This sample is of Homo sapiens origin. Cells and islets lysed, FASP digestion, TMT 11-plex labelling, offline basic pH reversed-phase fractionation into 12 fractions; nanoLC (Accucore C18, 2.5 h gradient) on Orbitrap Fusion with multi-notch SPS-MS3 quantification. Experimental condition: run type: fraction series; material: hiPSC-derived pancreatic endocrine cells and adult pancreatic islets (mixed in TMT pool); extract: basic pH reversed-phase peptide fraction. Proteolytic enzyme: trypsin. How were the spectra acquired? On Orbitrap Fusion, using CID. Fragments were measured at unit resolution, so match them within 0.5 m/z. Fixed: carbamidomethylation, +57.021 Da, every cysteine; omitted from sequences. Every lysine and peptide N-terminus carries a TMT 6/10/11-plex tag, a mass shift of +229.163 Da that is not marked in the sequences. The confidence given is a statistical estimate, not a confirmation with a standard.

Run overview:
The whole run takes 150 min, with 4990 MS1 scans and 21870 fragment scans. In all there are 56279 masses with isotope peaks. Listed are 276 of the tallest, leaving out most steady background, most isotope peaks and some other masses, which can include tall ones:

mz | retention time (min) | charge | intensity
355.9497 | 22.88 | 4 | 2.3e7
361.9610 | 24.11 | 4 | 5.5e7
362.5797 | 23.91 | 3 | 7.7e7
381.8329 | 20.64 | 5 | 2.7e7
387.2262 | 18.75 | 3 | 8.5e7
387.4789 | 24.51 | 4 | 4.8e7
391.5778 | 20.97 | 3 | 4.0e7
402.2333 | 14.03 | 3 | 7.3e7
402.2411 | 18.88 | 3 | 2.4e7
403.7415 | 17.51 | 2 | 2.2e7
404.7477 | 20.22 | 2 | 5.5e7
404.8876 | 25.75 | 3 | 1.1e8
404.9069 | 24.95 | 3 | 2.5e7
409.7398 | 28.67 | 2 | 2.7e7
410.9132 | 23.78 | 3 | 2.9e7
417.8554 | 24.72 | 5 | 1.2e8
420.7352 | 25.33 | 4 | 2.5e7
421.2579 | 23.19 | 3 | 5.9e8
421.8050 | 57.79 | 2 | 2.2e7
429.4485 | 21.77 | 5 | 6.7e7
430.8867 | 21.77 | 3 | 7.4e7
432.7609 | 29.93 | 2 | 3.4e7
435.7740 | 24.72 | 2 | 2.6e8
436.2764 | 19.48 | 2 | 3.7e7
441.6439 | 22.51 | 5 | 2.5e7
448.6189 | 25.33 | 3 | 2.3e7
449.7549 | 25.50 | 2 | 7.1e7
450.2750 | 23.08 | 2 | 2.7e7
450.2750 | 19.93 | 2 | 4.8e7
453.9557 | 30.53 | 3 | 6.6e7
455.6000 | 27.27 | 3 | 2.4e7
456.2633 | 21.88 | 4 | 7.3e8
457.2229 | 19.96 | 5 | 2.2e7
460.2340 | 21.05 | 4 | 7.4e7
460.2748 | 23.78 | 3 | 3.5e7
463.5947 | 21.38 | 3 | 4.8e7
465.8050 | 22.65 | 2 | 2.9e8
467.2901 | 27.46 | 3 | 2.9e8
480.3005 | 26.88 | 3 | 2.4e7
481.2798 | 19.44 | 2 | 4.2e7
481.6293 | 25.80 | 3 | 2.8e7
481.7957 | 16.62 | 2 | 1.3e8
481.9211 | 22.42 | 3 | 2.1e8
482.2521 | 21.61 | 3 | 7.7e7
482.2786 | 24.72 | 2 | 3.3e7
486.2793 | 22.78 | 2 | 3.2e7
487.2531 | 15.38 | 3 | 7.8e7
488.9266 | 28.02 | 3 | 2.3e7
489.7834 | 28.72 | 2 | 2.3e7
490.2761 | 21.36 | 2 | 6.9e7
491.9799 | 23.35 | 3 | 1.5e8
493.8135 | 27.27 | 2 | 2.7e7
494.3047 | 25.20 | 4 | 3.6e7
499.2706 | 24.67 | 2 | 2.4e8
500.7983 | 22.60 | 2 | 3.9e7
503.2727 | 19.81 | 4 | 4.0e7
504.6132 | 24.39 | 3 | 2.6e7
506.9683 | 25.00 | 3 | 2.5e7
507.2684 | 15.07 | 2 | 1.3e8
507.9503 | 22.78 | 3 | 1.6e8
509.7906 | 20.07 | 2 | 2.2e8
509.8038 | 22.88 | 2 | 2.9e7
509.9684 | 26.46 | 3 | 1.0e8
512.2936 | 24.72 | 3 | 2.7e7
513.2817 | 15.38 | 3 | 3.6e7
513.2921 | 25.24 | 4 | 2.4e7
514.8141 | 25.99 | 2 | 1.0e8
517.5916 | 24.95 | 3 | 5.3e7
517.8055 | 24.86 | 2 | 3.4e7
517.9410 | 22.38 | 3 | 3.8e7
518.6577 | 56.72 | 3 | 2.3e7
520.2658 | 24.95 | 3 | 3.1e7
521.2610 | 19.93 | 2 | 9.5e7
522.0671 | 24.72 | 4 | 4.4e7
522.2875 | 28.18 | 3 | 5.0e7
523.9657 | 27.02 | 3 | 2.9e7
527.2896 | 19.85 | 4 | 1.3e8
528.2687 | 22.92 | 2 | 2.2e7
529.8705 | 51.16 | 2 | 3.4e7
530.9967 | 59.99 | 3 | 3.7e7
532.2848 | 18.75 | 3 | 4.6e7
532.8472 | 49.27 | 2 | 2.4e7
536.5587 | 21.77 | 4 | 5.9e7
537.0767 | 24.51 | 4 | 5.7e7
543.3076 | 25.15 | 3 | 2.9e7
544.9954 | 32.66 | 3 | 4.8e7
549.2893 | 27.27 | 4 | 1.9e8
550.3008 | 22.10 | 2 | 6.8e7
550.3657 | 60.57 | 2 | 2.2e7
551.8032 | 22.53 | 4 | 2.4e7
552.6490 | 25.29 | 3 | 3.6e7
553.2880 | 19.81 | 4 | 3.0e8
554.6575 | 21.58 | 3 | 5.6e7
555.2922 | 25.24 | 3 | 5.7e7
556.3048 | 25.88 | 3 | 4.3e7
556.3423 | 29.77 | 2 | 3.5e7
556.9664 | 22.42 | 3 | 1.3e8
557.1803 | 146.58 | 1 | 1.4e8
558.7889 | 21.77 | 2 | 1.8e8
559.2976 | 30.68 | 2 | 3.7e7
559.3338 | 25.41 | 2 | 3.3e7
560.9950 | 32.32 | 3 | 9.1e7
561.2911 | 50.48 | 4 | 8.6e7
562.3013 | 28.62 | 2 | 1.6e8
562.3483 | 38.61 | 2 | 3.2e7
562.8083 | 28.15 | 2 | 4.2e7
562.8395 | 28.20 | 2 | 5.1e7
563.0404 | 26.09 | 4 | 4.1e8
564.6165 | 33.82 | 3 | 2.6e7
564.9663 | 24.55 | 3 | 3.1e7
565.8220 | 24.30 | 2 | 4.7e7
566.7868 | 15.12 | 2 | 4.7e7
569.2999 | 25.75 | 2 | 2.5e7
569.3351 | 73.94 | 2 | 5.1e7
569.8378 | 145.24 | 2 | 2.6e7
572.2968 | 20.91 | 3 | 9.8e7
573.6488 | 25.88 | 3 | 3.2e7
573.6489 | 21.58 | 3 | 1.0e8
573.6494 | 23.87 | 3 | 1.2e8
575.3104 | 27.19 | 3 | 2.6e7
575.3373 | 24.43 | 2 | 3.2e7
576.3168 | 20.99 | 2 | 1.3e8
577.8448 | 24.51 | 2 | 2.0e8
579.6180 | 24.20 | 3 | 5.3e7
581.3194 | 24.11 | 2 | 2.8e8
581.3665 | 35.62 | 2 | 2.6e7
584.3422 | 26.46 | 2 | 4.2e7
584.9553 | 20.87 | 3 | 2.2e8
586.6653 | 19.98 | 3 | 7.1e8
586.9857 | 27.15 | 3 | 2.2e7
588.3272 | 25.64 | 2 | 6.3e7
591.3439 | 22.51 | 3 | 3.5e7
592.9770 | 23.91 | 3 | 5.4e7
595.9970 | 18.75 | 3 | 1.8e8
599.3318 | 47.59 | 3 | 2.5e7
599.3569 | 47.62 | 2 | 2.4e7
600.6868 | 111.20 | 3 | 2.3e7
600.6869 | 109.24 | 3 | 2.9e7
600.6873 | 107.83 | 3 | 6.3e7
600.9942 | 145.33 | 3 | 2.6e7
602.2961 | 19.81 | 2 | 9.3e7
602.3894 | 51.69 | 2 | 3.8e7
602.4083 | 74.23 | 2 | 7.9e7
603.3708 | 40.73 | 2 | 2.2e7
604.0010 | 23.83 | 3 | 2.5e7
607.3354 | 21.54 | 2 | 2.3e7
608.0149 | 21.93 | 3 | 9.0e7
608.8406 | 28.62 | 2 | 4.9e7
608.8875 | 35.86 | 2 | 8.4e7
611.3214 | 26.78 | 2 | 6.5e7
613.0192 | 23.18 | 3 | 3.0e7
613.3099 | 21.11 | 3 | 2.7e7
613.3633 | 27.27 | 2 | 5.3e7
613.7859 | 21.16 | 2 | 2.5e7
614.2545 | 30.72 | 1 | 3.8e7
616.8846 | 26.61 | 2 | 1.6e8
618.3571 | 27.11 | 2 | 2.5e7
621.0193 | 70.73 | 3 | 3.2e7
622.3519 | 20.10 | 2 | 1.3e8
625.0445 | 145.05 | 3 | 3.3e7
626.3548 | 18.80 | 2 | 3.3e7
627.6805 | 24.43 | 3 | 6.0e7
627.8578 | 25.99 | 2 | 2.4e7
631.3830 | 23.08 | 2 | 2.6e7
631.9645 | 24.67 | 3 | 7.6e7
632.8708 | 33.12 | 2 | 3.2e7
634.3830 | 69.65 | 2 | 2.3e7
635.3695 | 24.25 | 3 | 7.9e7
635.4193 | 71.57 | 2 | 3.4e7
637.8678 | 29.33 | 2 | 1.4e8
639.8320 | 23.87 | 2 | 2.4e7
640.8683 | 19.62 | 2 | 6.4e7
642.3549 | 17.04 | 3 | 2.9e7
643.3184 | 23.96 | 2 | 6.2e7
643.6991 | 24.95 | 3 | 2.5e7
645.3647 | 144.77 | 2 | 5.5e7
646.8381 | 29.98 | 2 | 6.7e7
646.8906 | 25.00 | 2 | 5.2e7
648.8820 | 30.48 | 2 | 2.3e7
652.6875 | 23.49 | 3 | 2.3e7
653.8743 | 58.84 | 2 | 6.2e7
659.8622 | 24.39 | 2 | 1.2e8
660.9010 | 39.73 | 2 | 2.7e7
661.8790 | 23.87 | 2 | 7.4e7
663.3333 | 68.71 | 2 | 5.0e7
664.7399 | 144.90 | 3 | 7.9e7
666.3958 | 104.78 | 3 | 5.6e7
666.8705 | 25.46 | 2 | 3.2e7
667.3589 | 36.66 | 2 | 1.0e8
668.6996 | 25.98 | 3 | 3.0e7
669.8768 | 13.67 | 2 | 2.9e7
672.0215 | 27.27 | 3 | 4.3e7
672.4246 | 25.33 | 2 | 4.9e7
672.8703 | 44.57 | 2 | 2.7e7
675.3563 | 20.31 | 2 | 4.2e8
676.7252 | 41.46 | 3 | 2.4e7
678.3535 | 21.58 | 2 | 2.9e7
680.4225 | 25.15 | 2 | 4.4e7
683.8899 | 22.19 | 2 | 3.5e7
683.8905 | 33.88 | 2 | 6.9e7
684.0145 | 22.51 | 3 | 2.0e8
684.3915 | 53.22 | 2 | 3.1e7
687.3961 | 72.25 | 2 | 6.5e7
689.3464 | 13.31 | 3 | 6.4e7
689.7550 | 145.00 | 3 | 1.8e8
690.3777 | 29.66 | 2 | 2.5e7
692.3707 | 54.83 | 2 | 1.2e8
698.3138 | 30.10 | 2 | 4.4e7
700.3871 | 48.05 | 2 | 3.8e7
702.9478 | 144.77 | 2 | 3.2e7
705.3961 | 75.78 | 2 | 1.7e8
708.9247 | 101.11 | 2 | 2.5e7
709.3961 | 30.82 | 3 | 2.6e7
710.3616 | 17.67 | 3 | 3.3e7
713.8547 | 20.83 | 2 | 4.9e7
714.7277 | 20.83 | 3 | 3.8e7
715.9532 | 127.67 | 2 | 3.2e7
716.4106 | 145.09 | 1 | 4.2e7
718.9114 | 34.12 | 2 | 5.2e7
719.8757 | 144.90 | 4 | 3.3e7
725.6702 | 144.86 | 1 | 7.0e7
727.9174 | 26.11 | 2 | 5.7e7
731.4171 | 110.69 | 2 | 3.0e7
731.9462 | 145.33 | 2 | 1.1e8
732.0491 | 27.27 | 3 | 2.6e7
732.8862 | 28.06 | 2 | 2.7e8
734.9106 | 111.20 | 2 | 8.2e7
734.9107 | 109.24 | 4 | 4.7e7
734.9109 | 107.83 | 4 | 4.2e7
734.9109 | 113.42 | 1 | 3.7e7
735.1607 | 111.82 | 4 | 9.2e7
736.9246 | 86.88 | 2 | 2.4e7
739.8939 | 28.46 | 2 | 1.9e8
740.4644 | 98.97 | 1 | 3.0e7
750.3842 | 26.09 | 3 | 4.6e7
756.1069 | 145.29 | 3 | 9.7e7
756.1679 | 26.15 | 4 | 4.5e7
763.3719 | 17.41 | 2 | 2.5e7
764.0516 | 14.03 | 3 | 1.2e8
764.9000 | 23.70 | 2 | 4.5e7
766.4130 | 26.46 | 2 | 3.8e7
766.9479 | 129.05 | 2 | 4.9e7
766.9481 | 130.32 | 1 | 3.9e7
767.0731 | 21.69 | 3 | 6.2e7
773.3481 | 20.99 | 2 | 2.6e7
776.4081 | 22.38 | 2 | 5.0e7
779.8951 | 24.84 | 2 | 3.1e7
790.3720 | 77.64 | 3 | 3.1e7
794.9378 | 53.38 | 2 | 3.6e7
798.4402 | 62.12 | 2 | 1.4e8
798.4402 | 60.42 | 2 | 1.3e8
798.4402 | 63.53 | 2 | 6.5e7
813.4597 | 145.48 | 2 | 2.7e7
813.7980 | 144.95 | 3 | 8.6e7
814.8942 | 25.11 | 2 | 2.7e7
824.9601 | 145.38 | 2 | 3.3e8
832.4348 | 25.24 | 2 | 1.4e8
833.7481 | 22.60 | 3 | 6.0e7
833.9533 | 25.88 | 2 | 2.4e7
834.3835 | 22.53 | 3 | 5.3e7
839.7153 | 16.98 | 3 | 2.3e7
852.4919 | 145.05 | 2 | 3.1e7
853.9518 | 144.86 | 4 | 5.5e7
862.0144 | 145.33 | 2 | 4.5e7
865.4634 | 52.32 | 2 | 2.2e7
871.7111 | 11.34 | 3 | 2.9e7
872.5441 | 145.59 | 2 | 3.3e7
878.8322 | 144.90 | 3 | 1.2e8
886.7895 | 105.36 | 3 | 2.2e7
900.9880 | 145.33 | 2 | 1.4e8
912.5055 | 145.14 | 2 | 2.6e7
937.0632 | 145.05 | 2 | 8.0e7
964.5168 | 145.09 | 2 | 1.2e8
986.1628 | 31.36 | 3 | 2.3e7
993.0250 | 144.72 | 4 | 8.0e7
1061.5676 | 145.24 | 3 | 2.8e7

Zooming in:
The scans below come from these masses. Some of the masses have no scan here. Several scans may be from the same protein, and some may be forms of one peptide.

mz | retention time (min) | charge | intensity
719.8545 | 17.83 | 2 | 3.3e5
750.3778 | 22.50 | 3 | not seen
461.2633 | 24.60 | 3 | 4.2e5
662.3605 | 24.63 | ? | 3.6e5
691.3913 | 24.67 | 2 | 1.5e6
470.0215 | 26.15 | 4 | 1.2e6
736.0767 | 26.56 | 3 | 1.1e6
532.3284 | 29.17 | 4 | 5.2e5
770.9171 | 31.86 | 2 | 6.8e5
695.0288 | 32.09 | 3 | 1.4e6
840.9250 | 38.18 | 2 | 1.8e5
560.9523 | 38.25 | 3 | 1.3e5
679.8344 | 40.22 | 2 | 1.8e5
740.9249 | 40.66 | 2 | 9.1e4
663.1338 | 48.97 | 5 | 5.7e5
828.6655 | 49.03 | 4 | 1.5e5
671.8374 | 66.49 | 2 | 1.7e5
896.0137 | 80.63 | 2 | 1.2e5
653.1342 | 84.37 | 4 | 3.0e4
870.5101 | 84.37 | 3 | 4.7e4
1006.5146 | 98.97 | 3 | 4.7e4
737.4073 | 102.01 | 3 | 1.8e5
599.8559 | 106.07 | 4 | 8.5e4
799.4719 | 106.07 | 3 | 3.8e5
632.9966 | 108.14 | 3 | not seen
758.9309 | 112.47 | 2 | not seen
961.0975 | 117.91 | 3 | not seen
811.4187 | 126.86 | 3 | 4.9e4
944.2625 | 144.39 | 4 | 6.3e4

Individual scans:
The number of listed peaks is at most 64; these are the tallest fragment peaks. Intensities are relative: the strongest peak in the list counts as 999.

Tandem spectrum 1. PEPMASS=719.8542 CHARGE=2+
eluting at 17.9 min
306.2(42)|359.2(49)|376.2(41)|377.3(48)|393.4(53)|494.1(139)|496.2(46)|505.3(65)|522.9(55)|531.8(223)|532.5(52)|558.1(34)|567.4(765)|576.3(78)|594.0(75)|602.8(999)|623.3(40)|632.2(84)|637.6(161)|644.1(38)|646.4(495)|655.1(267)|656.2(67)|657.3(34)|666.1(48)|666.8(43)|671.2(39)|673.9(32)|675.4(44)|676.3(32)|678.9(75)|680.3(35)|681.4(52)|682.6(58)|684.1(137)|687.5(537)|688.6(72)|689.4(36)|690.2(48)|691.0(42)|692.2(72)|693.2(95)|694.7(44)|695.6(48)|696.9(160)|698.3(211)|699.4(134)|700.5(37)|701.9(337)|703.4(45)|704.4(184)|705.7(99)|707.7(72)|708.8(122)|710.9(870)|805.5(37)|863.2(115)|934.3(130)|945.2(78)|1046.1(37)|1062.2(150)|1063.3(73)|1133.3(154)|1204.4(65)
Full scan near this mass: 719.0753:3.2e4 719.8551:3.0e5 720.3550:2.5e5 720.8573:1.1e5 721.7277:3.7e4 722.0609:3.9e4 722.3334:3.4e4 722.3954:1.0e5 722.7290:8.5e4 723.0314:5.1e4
Matches: {"YTPSGQAGAAASE": "very high, 99%"}
From: Fructose-bisphosphate aldolase A (ALDOA, P04075)
Interpreted peaks: 704.4 (y8), 945.2 (y11), 494.1 (b2), 863.2 (b6), 934.3 (b7), 1062.2 (b9), 1133.3 (b10), 1204.4 (b11), 558.1 (y7-18), 710.9 (precursor-18(2+)), 1063.3 (b9 M+1)

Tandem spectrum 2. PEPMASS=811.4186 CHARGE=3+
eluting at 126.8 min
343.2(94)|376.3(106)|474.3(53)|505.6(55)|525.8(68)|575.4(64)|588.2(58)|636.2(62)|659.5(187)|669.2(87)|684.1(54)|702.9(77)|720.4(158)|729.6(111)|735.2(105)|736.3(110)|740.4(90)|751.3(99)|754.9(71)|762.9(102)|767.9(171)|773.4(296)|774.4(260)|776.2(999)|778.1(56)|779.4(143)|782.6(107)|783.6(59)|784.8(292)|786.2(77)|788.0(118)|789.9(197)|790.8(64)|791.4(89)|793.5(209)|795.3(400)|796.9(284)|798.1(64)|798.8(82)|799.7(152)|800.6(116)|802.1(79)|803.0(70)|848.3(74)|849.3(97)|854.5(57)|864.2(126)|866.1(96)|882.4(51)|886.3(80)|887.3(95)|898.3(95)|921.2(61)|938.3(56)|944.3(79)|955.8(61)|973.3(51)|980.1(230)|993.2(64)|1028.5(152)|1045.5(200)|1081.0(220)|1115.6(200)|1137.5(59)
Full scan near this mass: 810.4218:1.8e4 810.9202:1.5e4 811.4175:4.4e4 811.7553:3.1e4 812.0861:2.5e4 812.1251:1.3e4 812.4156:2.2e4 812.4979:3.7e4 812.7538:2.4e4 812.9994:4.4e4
Matches: {"NVLLANSSSPQVEGDFAMAPR": "high, 90%"}
From: Protein angel homolog 1 (ANGEL1, Q9UNK9)
Interpreted peaks: 343.2 (y3), 474.3 (y4), 864.2 (y8), 993.2 (y9), 659.5 (y12(2+)), 702.9 (y13(2+)), 789.9 (y15(2+)), 882.4 (y17(2+)), 669.2 (b4), 740.4 (b5), 854.5 (b6), 1028.5 (b8), 1115.6 (b9), 720.4 (b12(2+)), 784.8 (b13(2+)), 944.3 (b16(2+)), 980.1 (b17(2+)), 1081.0 (b19(2+)), 776.2 (b13-18(2+))

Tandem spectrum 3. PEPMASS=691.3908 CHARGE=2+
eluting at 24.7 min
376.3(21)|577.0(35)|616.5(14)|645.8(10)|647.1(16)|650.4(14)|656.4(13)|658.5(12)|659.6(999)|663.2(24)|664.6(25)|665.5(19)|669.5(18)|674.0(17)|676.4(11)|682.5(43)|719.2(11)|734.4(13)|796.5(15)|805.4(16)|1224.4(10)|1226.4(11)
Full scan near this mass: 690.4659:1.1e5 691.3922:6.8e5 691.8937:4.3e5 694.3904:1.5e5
Matches: {"AM[+15.9949]EAASSLK": "high, 90%"}
From: Histone-lysine N-methyltransferase NSD2 (NSD2, O96028)
Interpreted peaks: 376.3 (y1), 663.2 (y4), 577.0 (b3), 719.2 (b5), 682.5 (precursor-18(2+))

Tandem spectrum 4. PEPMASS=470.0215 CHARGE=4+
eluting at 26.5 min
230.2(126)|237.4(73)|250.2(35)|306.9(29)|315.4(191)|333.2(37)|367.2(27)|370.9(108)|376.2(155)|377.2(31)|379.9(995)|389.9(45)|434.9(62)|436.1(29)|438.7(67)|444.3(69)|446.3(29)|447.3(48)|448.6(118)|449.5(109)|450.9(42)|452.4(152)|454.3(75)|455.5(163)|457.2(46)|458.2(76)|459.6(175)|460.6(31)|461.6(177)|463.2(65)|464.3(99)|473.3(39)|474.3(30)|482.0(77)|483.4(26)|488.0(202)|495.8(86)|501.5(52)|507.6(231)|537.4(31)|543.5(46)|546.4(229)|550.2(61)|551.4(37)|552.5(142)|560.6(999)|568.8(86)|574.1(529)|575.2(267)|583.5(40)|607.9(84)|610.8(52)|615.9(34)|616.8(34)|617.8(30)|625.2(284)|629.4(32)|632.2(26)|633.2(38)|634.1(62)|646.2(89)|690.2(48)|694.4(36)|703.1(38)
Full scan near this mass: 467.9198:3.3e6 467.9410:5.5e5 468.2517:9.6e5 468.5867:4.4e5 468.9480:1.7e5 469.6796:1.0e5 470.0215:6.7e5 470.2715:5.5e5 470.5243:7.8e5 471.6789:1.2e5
Matches: {"IRFQESEERPK": "very high, 99%"}
From: Heat shock 70 kDa protein 4 (HSPA4, P34932)
Interpreted peaks: 376.2 (y1), 473.3 (y2), 379.9 (y4(2+)), 488.0 (y6(2+)), 552.5 (y7(2+)), 452.4 (b5(2+)), 495.8 (b6(2+)), 560.6 (b7(2+)), 625.2 (b8(2+)), 377.2 (y1 M+1)

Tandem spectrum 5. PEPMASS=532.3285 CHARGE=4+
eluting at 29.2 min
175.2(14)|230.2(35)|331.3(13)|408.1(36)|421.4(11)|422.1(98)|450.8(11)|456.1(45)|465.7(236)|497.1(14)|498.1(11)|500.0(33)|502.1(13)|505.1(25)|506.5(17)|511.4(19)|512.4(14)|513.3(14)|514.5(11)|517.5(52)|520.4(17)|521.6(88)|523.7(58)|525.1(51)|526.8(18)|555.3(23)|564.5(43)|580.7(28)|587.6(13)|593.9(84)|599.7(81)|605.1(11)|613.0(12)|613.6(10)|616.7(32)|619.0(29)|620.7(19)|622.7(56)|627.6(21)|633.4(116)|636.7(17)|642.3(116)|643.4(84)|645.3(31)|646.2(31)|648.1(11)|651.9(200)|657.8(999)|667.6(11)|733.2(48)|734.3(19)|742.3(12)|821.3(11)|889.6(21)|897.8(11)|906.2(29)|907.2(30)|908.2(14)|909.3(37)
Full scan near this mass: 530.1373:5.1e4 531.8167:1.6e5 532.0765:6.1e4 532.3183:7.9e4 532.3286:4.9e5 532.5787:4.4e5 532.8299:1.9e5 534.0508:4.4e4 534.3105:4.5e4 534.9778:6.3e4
Matches: {"TGPKPPKPSLSSSR": "very high, 99%"}
From: Guanylate cyclase soluble subunit alpha-2 (GUCY1A2, P33402)
Interpreted peaks: 733.2 (y7), 599.7 (y13(3+)), 422.1 (b4(2+)), 465.7 (b7(3+)), 734.3 (y7 M+1)

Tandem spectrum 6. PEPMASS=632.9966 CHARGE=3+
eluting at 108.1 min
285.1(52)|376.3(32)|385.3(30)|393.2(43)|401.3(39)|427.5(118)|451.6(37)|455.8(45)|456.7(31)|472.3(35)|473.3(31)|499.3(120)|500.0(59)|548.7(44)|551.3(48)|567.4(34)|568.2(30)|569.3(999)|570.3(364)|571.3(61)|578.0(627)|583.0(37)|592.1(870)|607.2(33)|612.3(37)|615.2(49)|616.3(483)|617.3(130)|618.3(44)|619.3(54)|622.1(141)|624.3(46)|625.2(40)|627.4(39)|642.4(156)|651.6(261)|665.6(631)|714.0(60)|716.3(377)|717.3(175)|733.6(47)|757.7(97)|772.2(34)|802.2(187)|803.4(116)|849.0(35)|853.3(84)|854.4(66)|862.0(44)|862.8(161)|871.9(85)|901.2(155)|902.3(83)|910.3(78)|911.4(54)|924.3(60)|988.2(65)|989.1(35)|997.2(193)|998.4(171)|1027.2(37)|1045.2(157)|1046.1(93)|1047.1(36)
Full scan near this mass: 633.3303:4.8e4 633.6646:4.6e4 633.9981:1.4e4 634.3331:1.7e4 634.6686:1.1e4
Matches: none found

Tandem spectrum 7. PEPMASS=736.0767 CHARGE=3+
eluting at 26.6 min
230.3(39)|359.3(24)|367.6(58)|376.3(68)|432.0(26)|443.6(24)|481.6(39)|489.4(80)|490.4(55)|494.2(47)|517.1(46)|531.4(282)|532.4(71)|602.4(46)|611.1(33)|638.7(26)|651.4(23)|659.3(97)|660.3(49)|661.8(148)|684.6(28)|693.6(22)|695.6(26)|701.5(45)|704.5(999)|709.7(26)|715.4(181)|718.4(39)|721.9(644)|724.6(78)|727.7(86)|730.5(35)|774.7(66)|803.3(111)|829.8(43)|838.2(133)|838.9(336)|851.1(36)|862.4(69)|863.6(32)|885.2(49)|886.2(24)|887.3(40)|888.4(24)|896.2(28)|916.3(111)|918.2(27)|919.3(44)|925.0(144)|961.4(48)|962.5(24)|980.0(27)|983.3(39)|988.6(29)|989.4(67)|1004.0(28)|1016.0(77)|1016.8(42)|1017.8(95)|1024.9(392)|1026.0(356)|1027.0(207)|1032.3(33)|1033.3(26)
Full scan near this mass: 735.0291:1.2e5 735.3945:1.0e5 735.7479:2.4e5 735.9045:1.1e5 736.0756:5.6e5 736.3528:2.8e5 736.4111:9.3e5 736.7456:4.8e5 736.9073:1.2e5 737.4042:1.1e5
Matches: {"EGDAGPETSTAVEKK": "very high, 99%"}
From: Transmembrane protein 128 (TMEM128, Q5BJH2)
Interpreted peaks: 376.3 (y1), 661.8 (y8(2+)), 774.7 (y10(2+)), 803.3 (y11(2+)), 838.9 (y12(2+)), 896.2 (y13(2+)), 531.4 (b3), 602.4 (b4), 659.3 (b5), 532.4 (b3 M+1), 660.3 (b5 M+1)

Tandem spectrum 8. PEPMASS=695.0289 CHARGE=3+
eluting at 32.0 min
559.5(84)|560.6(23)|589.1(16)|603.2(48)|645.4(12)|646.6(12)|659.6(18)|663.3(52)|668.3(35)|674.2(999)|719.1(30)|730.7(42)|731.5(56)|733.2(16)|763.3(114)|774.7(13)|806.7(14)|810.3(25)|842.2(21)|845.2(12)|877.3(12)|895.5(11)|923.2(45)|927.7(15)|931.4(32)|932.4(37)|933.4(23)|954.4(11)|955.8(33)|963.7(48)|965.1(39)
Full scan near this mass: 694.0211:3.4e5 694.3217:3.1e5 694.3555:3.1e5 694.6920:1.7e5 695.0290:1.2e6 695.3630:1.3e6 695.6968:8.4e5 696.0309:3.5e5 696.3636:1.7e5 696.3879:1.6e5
Matches: {"TIDAGCKPYM[+15.9949]APER": "high, 90%"}
From: Dual specificity mitogen-activated protein kinase kinase 6 (MAP2K6, P52564)
Interpreted peaks: 763.3 (y11(2+)), 559.5 (b3), 842.2 (b11(2+)), 560.6 (b3 M+1)

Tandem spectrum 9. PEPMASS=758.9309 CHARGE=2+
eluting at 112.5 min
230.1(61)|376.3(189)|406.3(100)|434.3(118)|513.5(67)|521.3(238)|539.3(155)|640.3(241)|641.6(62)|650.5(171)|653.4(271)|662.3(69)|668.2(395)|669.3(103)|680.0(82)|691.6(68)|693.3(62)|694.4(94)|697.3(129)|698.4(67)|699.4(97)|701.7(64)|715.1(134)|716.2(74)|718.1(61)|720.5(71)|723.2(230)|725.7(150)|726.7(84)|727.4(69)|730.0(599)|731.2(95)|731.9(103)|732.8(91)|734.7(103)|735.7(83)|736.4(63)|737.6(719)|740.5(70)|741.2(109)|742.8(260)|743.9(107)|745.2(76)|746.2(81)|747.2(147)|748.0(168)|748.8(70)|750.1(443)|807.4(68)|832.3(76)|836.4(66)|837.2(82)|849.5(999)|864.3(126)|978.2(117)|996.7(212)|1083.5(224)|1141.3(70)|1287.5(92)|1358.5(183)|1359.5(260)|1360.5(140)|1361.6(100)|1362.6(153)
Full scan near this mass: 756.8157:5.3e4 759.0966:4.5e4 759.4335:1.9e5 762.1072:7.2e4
Matches: {"GFSFPVNYK": "very high, 99%"}
From: Ectonucleoside triphosphate diphosphohydrolase 4 (ENTPD4, Q9Y227)
Interpreted peaks: 376.3 (y1), 539.3 (y2), 653.4 (y3), 849.5 (y5), 996.7 (y6), 1083.5 (y7), 434.3 (b2), 521.3 (b3), 668.2 (b4), 406.3 (a2), 640.3 (a4), 836.4 (a6), 750.1 (precursor-18(2+)), 669.3 (b4 M+1)

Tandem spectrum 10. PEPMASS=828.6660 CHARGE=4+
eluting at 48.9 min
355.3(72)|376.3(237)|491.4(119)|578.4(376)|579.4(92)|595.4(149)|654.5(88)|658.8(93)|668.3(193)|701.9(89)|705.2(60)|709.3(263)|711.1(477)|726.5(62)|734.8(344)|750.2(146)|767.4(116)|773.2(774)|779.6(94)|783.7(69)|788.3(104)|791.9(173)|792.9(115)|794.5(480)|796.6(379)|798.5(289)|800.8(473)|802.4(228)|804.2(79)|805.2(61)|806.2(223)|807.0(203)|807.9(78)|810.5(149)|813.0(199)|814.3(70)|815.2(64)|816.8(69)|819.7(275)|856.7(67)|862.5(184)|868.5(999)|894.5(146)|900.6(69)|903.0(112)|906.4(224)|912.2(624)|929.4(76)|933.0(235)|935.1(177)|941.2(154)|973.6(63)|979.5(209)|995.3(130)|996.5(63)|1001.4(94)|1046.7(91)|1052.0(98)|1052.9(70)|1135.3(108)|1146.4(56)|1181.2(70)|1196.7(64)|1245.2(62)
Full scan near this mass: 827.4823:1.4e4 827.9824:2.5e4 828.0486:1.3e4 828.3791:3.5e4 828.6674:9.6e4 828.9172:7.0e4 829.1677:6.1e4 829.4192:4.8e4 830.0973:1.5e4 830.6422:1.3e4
Matches: {"LHDNPLTDENKEHEADTANMSDK": "very high, 99%"}
From: N-alpha-acetyltransferase 15, NatA auxiliary subunit (NAA15, Q9BXJ9)
Interpreted peaks: 376.3 (y1), 491.4 (y2), 578.4 (y3), 894.5 (y6), 995.3 (y7), 726.5 (y15(3+)), 1146.4 (y16(2+)), 798.5 (y17(3+)), 595.4 (b3), 933.0 (b12(2+)), 1001.4 (b13(2+)), 711.1 (b14(3+)), 734.8 (b15(3+)), 773.2 (b16(3+)), 912.2 (b20(3+)), 941.2 (b21(3+)), 788.3 (b5-18), 709.3 (y4 or b4), 806.2 (b5 or y5-17), 579.4 (y3 M+1)

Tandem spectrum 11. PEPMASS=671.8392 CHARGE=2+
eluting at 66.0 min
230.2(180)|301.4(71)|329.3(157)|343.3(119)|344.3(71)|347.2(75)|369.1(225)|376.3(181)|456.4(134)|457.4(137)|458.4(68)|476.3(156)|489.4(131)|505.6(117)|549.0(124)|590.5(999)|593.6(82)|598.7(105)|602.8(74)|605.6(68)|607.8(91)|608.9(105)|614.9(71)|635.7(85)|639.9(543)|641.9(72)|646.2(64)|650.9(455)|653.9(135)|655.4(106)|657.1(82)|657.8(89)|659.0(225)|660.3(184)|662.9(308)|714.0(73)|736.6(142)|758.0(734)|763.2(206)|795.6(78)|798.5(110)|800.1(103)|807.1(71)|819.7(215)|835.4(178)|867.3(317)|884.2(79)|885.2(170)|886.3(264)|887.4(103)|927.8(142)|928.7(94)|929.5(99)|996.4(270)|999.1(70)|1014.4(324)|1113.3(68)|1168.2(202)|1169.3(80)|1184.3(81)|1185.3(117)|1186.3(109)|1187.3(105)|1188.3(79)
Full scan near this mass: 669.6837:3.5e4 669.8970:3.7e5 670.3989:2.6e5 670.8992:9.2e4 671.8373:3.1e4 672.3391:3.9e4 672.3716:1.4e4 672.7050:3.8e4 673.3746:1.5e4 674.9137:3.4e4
Matches: {"VFPYMEGDR": "high, 95%"}
From: Histone-lysine N-methyltransferase NSD2 (NSD2, O96028)
Interpreted peaks: 347.2 (y3), 867.3 (y7), 1014.4 (y8), 329.3 (b1), 476.3 (b2), 736.6 (b4), 996.4 (b6), 301.4 (a1), 662.9 (precursor-18(2+))

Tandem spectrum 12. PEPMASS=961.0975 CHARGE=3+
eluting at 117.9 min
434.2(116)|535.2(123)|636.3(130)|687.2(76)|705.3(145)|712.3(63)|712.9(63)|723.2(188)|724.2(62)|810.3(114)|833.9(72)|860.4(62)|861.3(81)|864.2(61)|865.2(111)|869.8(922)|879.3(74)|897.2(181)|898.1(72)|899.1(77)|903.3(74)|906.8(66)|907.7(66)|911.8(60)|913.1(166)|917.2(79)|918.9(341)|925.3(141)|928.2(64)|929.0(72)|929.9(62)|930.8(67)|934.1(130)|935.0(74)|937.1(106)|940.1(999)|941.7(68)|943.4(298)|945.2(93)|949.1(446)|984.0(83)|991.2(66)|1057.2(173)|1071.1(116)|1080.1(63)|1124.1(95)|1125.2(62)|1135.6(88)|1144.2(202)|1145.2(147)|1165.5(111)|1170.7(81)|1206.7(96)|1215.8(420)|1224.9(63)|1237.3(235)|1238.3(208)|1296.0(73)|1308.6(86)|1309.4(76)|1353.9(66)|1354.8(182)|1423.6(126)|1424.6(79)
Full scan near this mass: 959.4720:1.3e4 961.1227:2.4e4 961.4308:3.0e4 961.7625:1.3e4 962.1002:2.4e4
Matches: {"FGGTICSGDIWDQASCSSSTTCVR": "very high, 99%"}
From: Complement component C8 alpha chain (C8A, P07357)
Interpreted peaks: 535.2 (y4), 636.3 (y5), 723.2 (y6), 810.3 (y7), 897.2 (y8), 1057.2 (y9), 1144.2 (y10), 937.1 (y16(2+)), 705.3 (b5), 865.2 (b6), 1423.6 (b11), 833.9 (b13(2+)), 869.8 (b14(2+)), 913.1 (b15(2+)), 1353.9 (b23(2+)), 860.4 (b14-18(2+)), 984.0 (b16-18(2+)), 1071.1 (b18-18(2+)), 434.2 (y3 or b2), 724.2 (y6 M+1), 898.1 (y8 M+1), 1145.2 (y10 M+1), 1424.6 (b11 M+1)

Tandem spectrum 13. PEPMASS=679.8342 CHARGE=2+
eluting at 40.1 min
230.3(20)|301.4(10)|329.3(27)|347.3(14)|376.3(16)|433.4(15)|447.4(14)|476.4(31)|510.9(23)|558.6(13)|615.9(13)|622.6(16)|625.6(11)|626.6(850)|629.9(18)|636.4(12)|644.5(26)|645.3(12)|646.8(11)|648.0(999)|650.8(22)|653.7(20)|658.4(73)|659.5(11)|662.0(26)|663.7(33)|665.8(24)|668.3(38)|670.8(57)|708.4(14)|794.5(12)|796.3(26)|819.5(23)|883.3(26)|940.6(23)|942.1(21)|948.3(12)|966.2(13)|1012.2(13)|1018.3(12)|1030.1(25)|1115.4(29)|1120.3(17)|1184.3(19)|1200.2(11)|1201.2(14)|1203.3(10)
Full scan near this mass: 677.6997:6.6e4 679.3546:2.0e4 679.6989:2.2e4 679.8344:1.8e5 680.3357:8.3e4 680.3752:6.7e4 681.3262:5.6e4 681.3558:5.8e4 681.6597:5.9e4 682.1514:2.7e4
Matches: {"VFPYM[+15.9949]EGDR": "high, 90%"}
From: Histone-lysine N-methyltransferase NSD2 (NSD2, O96028)
Interpreted peaks: 329.3 (b1), 476.4 (b2), 670.8 (precursor-18(2+))

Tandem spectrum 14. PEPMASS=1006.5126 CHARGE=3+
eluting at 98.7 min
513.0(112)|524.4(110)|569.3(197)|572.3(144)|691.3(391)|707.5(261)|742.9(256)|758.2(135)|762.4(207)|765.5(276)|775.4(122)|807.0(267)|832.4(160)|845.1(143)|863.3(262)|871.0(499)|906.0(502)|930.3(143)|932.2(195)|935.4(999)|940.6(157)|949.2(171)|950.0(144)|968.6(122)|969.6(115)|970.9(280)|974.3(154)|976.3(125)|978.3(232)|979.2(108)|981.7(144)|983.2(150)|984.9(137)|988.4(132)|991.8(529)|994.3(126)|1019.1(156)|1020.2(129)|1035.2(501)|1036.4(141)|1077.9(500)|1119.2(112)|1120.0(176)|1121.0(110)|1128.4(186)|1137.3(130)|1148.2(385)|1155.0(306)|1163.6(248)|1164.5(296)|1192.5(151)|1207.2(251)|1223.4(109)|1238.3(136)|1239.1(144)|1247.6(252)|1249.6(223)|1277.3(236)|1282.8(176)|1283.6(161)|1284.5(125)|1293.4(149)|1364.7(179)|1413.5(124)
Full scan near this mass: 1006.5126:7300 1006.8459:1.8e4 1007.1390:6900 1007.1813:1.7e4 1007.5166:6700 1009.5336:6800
Matches: {"QVDSHVELFEAQQELGDTAGNSGK": "very high, 99%"}
From: Inhibitor of growth protein 1 (ING1, Q9UK53)
Interpreted peaks: 691.3 (y5), 762.4 (y6), 863.3 (y7), 978.3 (y8), 1035.2 (y9), 1148.2 (y10), 1277.3 (y11), 1223.4 (y21(2+)), 572.3 (b3), 1137.3 (b8), 569.3 (b8(2+)), 1413.5 (b10), 707.5 (b10(2+)), 742.9 (b11(2+)), 807.0 (b12(2+)), 871.0 (b13(2+)), 935.4 (b14(2+)), 991.8 (b15(2+)), 1077.9 (b17(2+)), 1128.4 (b18(2+)), 1192.5 (b20(2+)), 1249.6 (b21(2+)), 1155.0 (b19-18(2+)), 979.2 (y8 M+1)

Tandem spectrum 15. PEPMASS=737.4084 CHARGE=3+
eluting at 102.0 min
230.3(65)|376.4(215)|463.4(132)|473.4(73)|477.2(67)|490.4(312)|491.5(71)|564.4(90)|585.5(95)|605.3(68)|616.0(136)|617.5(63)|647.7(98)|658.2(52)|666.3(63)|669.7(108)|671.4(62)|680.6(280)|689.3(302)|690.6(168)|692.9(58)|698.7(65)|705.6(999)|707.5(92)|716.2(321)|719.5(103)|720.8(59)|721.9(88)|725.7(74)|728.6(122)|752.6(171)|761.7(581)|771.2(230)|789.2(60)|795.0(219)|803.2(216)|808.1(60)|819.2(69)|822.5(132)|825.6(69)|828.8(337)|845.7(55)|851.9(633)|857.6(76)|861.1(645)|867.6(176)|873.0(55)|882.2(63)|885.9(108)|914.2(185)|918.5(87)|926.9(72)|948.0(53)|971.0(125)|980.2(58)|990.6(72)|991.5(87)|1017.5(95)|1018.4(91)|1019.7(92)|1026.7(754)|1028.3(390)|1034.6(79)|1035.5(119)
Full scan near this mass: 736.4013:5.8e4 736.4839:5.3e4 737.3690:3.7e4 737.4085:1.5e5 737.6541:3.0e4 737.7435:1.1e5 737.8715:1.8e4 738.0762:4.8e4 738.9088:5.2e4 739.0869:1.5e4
Matches: {"SCPDAIKEVFDNK": "very high, 99%"}
From: CD9 antigen (CD9, P21926)
Interpreted peaks: 376.4 (y1), 490.4 (y2), 605.3 (y3), 752.6 (y4), 669.7 (y7(2+)), 761.7 (y9(2+)), 819.2 (y10(2+)), 867.6 (y11(2+)), 948.0 (y12(2+)), 477.2 (b2), 689.3 (b4), 616.0 (b7(2+)), 680.6 (b8(2+)), 861.1 (b11(2+)), 473.4 (y2-17), 851.9 (y5 or b11-18(2+)), 491.5 (y2 M+1)

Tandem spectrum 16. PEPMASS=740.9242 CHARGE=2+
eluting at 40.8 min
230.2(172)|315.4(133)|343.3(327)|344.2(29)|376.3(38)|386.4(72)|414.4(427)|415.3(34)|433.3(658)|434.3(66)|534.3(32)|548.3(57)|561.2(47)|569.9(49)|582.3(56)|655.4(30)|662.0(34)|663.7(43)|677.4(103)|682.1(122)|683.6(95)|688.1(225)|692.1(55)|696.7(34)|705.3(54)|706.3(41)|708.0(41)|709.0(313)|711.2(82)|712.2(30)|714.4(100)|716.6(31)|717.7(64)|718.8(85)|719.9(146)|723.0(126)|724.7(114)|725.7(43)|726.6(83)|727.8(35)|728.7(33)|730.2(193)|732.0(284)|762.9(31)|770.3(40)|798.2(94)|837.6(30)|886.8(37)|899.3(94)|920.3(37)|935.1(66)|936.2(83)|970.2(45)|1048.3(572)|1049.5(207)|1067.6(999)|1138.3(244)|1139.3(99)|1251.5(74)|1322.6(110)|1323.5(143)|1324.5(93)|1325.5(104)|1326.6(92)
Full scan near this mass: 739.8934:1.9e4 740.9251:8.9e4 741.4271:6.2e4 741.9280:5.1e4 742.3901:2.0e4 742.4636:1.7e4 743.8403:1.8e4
Matches: {"LAPATSYDGK": "very high, 99%"}
From: FHF complex subunit HOOK-interacting protein 2B (FHIP2B, Q86V87)
Interpreted peaks: 376.3 (y1), 433.3 (y2), 548.3 (y3), 711.2 (y4), 798.2 (y5), 899.3 (y6), 1067.6 (y8), 534.3 (y8(2+)), 569.9 (y9(2+)), 343.3 (b1), 414.4 (b2), 582.3 (b4), 683.6 (b5), 770.3 (b6), 1048.3 (b8), 315.4 (a1), 386.4 (a2), 732.0 (precursor-18(2+)), 434.3 (y2 M+1), 712.2 (y4 M+1), 1049.5 (b8 M+1)

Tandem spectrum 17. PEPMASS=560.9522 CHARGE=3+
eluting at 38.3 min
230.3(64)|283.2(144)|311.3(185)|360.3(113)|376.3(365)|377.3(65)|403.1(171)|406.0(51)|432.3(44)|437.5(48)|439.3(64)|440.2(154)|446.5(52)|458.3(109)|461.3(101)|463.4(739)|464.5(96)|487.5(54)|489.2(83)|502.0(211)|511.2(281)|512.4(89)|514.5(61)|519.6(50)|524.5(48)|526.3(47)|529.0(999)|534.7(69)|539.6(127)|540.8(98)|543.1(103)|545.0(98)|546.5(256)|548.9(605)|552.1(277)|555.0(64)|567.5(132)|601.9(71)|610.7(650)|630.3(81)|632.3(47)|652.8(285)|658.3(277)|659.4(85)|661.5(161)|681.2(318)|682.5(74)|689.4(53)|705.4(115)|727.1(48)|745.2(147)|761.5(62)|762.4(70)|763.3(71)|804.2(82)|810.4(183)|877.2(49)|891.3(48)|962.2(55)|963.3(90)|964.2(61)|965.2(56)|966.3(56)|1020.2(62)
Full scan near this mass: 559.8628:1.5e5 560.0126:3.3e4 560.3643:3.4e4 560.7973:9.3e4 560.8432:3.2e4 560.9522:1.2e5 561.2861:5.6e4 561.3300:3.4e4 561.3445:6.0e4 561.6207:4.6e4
Matches: {"CDTVVSEISTGQR": "very high, 99%"}
From: Probable arginine--tRNA ligase, mitochondrial (RARS2, Q5T160)
Interpreted peaks: 360.3 (y3), 461.3 (y4), 439.3 (y8(2+)), 489.2 (y9(2+)), 705.4 (b4), 891.3 (b6), 446.5 (b6(2+)), 511.2 (b7(2+)), 567.5 (b8(2+)), 610.7 (b9(2+)), 437.5 (b6-18(2+)), 502.0 (b7-18(2+)), 601.9 (b9-18(2+)), 681.2 (b11-18(2+)), 745.2 (b12-18(2+)), 661.5 (y6 or b10(2+))

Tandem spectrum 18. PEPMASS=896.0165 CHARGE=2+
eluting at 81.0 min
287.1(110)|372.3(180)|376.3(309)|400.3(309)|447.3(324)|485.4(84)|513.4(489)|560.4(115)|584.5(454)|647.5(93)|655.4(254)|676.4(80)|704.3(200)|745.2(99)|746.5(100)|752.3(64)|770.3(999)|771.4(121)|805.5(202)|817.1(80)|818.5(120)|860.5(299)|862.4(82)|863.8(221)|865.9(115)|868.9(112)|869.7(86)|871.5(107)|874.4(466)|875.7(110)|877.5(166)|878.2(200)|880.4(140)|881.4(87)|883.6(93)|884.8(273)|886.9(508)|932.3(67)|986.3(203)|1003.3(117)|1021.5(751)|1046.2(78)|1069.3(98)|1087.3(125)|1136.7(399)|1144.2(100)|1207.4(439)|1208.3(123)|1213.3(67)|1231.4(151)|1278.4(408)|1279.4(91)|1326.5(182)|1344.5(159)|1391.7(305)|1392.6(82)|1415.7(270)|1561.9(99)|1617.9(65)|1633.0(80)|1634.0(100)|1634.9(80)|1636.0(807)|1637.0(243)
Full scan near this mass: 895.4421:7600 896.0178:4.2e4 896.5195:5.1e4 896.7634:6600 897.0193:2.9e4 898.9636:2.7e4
Matches: {"GILAADESTGSIAK": "very high, 99%"}
From: Fructose-bisphosphate aldolase A (ALDOA, P04075)
Interpreted peaks: 376.3 (y1), 447.3 (y2), 560.4 (y3), 647.5 (y4), 704.3 (y5), 805.5 (y6), 1021.5 (y8), 1136.7 (y9), 1207.4 (y10), 1278.4 (y11), 1391.7 (y12), 287.1 (b1), 400.3 (b2), 513.4 (b3), 584.5 (b4), 655.4 (b5), 770.3 (b6), 986.3 (b8), 1231.4 (b11), 1344.5 (b12), 1415.7 (b13), 752.3 (b6-18), 372.3 (a2), 485.4 (a3), 871.5 (a7), 886.9 (precursor-18(2+)), 771.4 (b6 M+1), 1208.3 (y10 M+1), 1279.4 (y11 M+1), 1392.6 (y12 M+1)

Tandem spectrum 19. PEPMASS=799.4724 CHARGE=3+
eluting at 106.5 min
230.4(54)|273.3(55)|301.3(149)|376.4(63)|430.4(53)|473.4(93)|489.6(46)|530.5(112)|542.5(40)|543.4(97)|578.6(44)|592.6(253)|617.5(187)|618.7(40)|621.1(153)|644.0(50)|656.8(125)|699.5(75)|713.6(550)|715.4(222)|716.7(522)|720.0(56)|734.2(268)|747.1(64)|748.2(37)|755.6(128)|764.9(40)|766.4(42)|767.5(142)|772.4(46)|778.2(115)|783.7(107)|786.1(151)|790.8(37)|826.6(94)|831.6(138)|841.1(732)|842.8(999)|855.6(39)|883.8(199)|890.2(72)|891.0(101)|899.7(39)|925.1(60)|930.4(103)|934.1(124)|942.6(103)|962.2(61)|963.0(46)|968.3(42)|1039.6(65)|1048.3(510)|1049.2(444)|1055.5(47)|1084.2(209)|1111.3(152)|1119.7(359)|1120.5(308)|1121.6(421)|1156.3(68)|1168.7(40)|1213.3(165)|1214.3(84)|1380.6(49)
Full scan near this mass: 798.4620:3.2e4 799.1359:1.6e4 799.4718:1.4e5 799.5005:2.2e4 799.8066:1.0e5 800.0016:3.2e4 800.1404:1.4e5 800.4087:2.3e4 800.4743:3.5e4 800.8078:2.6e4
Matches: {"APSLDIKGPEVDVSGPK": "very high, 99%"}
From: Neuroblast differentiation-associated protein AHNAK (AHNAK, Q09666)
Interpreted peaks: 376.4 (y1), 473.4 (y2), 530.5 (y3), 617.5 (y4), 716.7 (y5), 831.6 (y6), 930.4 (y7), 786.1 (y11(2+)), 842.8 (y12(2+)), 301.3 (b1), 713.6 (b5), 826.6 (b6), 592.6 (b7(2+)), 621.1 (b8(2+)), 734.2 (b10(2+)), 783.7 (b11(2+)), 841.1 (b12(2+)), 934.1 (b14(2+)), 925.1 (b14-18(2+)), 273.3 (a1)

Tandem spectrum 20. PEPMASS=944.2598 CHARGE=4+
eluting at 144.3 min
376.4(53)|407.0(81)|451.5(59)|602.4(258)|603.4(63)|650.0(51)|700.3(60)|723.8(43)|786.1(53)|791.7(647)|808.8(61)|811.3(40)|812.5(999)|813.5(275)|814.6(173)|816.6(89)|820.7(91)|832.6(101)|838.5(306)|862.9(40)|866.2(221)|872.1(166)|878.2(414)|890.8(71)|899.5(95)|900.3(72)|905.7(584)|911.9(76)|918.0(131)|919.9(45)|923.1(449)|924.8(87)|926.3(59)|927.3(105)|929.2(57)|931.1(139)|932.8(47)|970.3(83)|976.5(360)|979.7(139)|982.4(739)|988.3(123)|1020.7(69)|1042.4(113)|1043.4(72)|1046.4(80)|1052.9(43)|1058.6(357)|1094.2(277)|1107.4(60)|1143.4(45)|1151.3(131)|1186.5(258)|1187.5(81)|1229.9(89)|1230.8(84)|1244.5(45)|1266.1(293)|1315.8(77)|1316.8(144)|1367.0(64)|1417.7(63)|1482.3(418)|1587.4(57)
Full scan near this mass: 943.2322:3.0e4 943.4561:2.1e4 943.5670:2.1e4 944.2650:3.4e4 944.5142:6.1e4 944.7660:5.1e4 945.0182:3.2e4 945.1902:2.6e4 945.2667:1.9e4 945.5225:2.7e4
Matches: {"VGGTKPAGGDFGEVLNSAANASATTTEPLPEK": "very high, 99%"}
From: Isoform 4 of Tumor protein D52 (TPD52, P55327-4) (or a close relative)
Interpreted peaks: 376.4 (y1), 602.4 (y3), 812.5 (y5), 407.0 (y5(2+)), 1042.4 (y7), 1315.8 (y10), 451.5 (b5(2+)), 650.0 (b10(2+)), 816.6 (b13(2+)), 866.2 (b14(2+)), 979.7 (b16(2+)), 1058.6 (b18(2+)), 1094.2 (b19(2+)), 1151.3 (b20(2+)), 1186.5 (b21(2+)), 1266.1 (b23(2+)), 1367.0 (b25(2+)), 603.4 (y3 M+1), 813.5 (y5 M+1), 1043.4 (y7 M+1)

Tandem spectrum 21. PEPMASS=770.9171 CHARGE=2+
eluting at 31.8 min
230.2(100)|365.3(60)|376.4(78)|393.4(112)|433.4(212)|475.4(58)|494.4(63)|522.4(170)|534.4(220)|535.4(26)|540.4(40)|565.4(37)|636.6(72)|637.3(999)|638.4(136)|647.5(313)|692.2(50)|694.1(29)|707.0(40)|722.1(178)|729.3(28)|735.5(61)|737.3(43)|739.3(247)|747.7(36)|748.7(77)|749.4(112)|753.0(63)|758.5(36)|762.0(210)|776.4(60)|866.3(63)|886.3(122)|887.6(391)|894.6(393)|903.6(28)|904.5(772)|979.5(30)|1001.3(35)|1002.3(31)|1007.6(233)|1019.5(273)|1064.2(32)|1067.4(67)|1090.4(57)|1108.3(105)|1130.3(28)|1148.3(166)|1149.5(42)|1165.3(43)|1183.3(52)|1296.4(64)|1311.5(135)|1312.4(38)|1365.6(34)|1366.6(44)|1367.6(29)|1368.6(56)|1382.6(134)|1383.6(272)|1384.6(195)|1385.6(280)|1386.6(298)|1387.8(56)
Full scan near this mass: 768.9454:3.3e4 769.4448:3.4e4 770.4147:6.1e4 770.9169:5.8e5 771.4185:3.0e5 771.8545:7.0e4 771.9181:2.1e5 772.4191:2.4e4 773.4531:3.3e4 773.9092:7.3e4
Matches: {"YEDQELTGK": "very high, 99%"}
From: Tyrosine-protein kinase BAZ1B (BAZ1B, Q9UIG0)
Interpreted peaks: 376.4 (y1), 433.4 (y2), 534.4 (y3), 647.5 (y4), 904.5 (y6), 1019.5 (y7), 393.4 (b1), 522.4 (b2), 637.3 (b3), 894.6 (b5), 1007.6 (b6), 758.5 (y5-18), 887.6 (y6-17), 365.3 (a1), 494.4 (a2), 979.5 (a6), 762.0 (precursor-18(2+)), 535.4 (y3 M+1), 638.4 (b3 M+1)

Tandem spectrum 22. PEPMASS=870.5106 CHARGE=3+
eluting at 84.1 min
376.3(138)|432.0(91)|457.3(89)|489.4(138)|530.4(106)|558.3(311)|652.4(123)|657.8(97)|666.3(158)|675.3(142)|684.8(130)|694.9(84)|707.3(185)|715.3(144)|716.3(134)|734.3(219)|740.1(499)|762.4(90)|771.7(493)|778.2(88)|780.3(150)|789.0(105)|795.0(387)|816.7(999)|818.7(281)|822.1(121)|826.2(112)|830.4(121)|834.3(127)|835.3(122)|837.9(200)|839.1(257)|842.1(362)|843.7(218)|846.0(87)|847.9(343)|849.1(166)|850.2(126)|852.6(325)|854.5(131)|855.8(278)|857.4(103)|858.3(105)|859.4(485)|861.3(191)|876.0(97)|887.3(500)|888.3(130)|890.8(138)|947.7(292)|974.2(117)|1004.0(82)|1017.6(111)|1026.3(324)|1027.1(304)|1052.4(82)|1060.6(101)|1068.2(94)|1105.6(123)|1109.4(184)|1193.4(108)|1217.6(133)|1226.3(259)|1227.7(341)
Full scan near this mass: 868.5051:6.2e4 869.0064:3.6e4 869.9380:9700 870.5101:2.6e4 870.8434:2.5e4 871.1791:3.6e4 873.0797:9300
Matches: {"GIGTPPNTTPIKN[+0.9840]GSPEIK": "very high, 99%"}
From: Histone-lysine N-methyltransferase NSD2 (NSD2, O96028)
Interpreted peaks: 376.3 (y1), 489.4 (y2), 715.3 (y4), 859.4 (y6), 771.7 (y10(2+)), 822.1 (y11(2+)), 1105.6 (y17(2+)), 457.3 (b3), 558.3 (b4), 818.7 (b12(2+)), 876.0 (b13(2+))

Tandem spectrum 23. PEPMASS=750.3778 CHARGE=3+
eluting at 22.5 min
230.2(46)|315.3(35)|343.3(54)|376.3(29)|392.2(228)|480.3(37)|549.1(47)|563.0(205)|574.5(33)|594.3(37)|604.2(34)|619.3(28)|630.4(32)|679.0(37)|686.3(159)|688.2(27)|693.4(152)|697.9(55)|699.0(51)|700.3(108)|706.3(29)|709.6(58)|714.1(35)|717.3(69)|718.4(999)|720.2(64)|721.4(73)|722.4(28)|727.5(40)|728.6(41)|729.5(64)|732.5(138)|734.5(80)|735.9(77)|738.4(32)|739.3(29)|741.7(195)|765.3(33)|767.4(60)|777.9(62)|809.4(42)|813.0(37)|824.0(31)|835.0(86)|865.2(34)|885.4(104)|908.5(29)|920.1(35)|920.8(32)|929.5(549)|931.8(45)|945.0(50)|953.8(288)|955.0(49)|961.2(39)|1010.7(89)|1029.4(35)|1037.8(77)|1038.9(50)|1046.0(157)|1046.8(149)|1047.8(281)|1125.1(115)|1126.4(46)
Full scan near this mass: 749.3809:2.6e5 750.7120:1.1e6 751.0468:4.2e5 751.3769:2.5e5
Matches: {"IHTGEKPYTCPDCGR": "very high, 99%"}
From: Zinc finger protein 787 (ZNF787, Q6DD87)
Interpreted peaks: 392.2 (y3), 604.2 (y5), 741.7 (y10(2+)), 835.0 (y12(2+)), 885.4 (y13(2+)), 953.8 (y14(2+)), 343.3 (b1), 480.3 (b2), 767.4 (b5), 693.4 (b8(2+)), 929.5 (b12(2+)), 315.3 (a1), 563.0 (b6(2+) or y9(2+))

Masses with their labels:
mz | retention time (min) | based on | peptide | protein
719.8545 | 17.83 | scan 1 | YTPSGQAGAAASE | ALDOA
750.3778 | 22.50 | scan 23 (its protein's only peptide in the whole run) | IHTGEKPYTCPDCGR | ZNF787 (rests on one peptide)
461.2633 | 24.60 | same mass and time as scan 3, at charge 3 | AM[+15.9949]EAASSLK | NSD2
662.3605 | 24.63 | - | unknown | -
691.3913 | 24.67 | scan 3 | AM[+15.9949]EAASSLK | NSD2
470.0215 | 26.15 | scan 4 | IRFQESEERPK | HSPA4
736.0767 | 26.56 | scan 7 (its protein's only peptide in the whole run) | EGDAGPETSTAVEKK | TMEM128 (rests on one peptide)
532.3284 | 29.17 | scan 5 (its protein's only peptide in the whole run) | TGPKPPKPSLSSSR | GUCY1A2 (rests on one peptide)
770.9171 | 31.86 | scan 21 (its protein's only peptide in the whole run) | YEDQELTGK | BAZ1B (rests on one peptide)
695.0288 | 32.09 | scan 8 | TIDAGCKPYM[+15.9949]APER | MAP2K6
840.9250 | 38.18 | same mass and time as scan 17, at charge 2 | CDTVVSEISTGQR | RARS2
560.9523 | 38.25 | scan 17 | CDTVVSEISTGQR | RARS2
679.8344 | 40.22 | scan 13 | VFPYM[+15.9949]EGDR | NSD2
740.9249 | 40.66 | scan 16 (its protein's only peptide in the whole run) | LAPATSYDGK | FHIP2B (rests on one peptide)
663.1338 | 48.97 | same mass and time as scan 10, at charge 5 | LHDNPLTDENKEHEADTANMSDK | NAA15
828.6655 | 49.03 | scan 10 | LHDNPLTDENKEHEADTANMSDK | NAA15
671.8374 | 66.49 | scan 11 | VFPYMEGDR | NSD2
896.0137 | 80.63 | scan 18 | GILAADESTGSIAK | ALDOA
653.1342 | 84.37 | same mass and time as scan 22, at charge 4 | GIGTPPNTTPIKN[+0.9840]GSPEIK | NSD2
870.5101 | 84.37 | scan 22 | GIGTPPNTTPIKN[+0.9840]GSPEIK | NSD2
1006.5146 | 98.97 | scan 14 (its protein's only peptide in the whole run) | QVDSHVELFEAQQELGDTAGNSGK | ING1 (rests on one peptide)
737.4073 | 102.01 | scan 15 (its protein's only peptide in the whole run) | SCPDAIKEVFDNK | CD9 (rests on one peptide)
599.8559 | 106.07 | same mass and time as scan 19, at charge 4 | APSLDIKGPEVDVSGPK | AHNAK
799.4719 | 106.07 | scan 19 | APSLDIKGPEVDVSGPK | AHNAK
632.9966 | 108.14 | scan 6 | unknown | -
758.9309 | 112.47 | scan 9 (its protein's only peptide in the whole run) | GFSFPVNYK | ENTPD4 (rests on one peptide)
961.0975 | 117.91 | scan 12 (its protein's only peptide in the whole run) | FGGTICSGDIWDQASCSSSTTCVR | C8A (rests on one peptide)
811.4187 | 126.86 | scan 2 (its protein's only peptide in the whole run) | NVLLANSSSPQVEGDFAMAPR | ANGEL1 (rests on one peptide)
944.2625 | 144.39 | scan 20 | VGGTKPAGGDFGEVLNSAANASATTTEPLPEK | TPD52 (or a close relative)

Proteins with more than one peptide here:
- Scans 1 and 18: 2 peptides of Fructose-bisphosphate aldolase A (ALDOA, P04075). These scans cover residues 29-42 and 343-355 of its 364 residues.
- Scans 3, 11, 13 and 22: 3 peptides of Histone-lysine N-methyltransferase NSD2 (NSD2, O96028). These scans cover residues 107-125, 574-582 and 936-944 of its 1365 residues.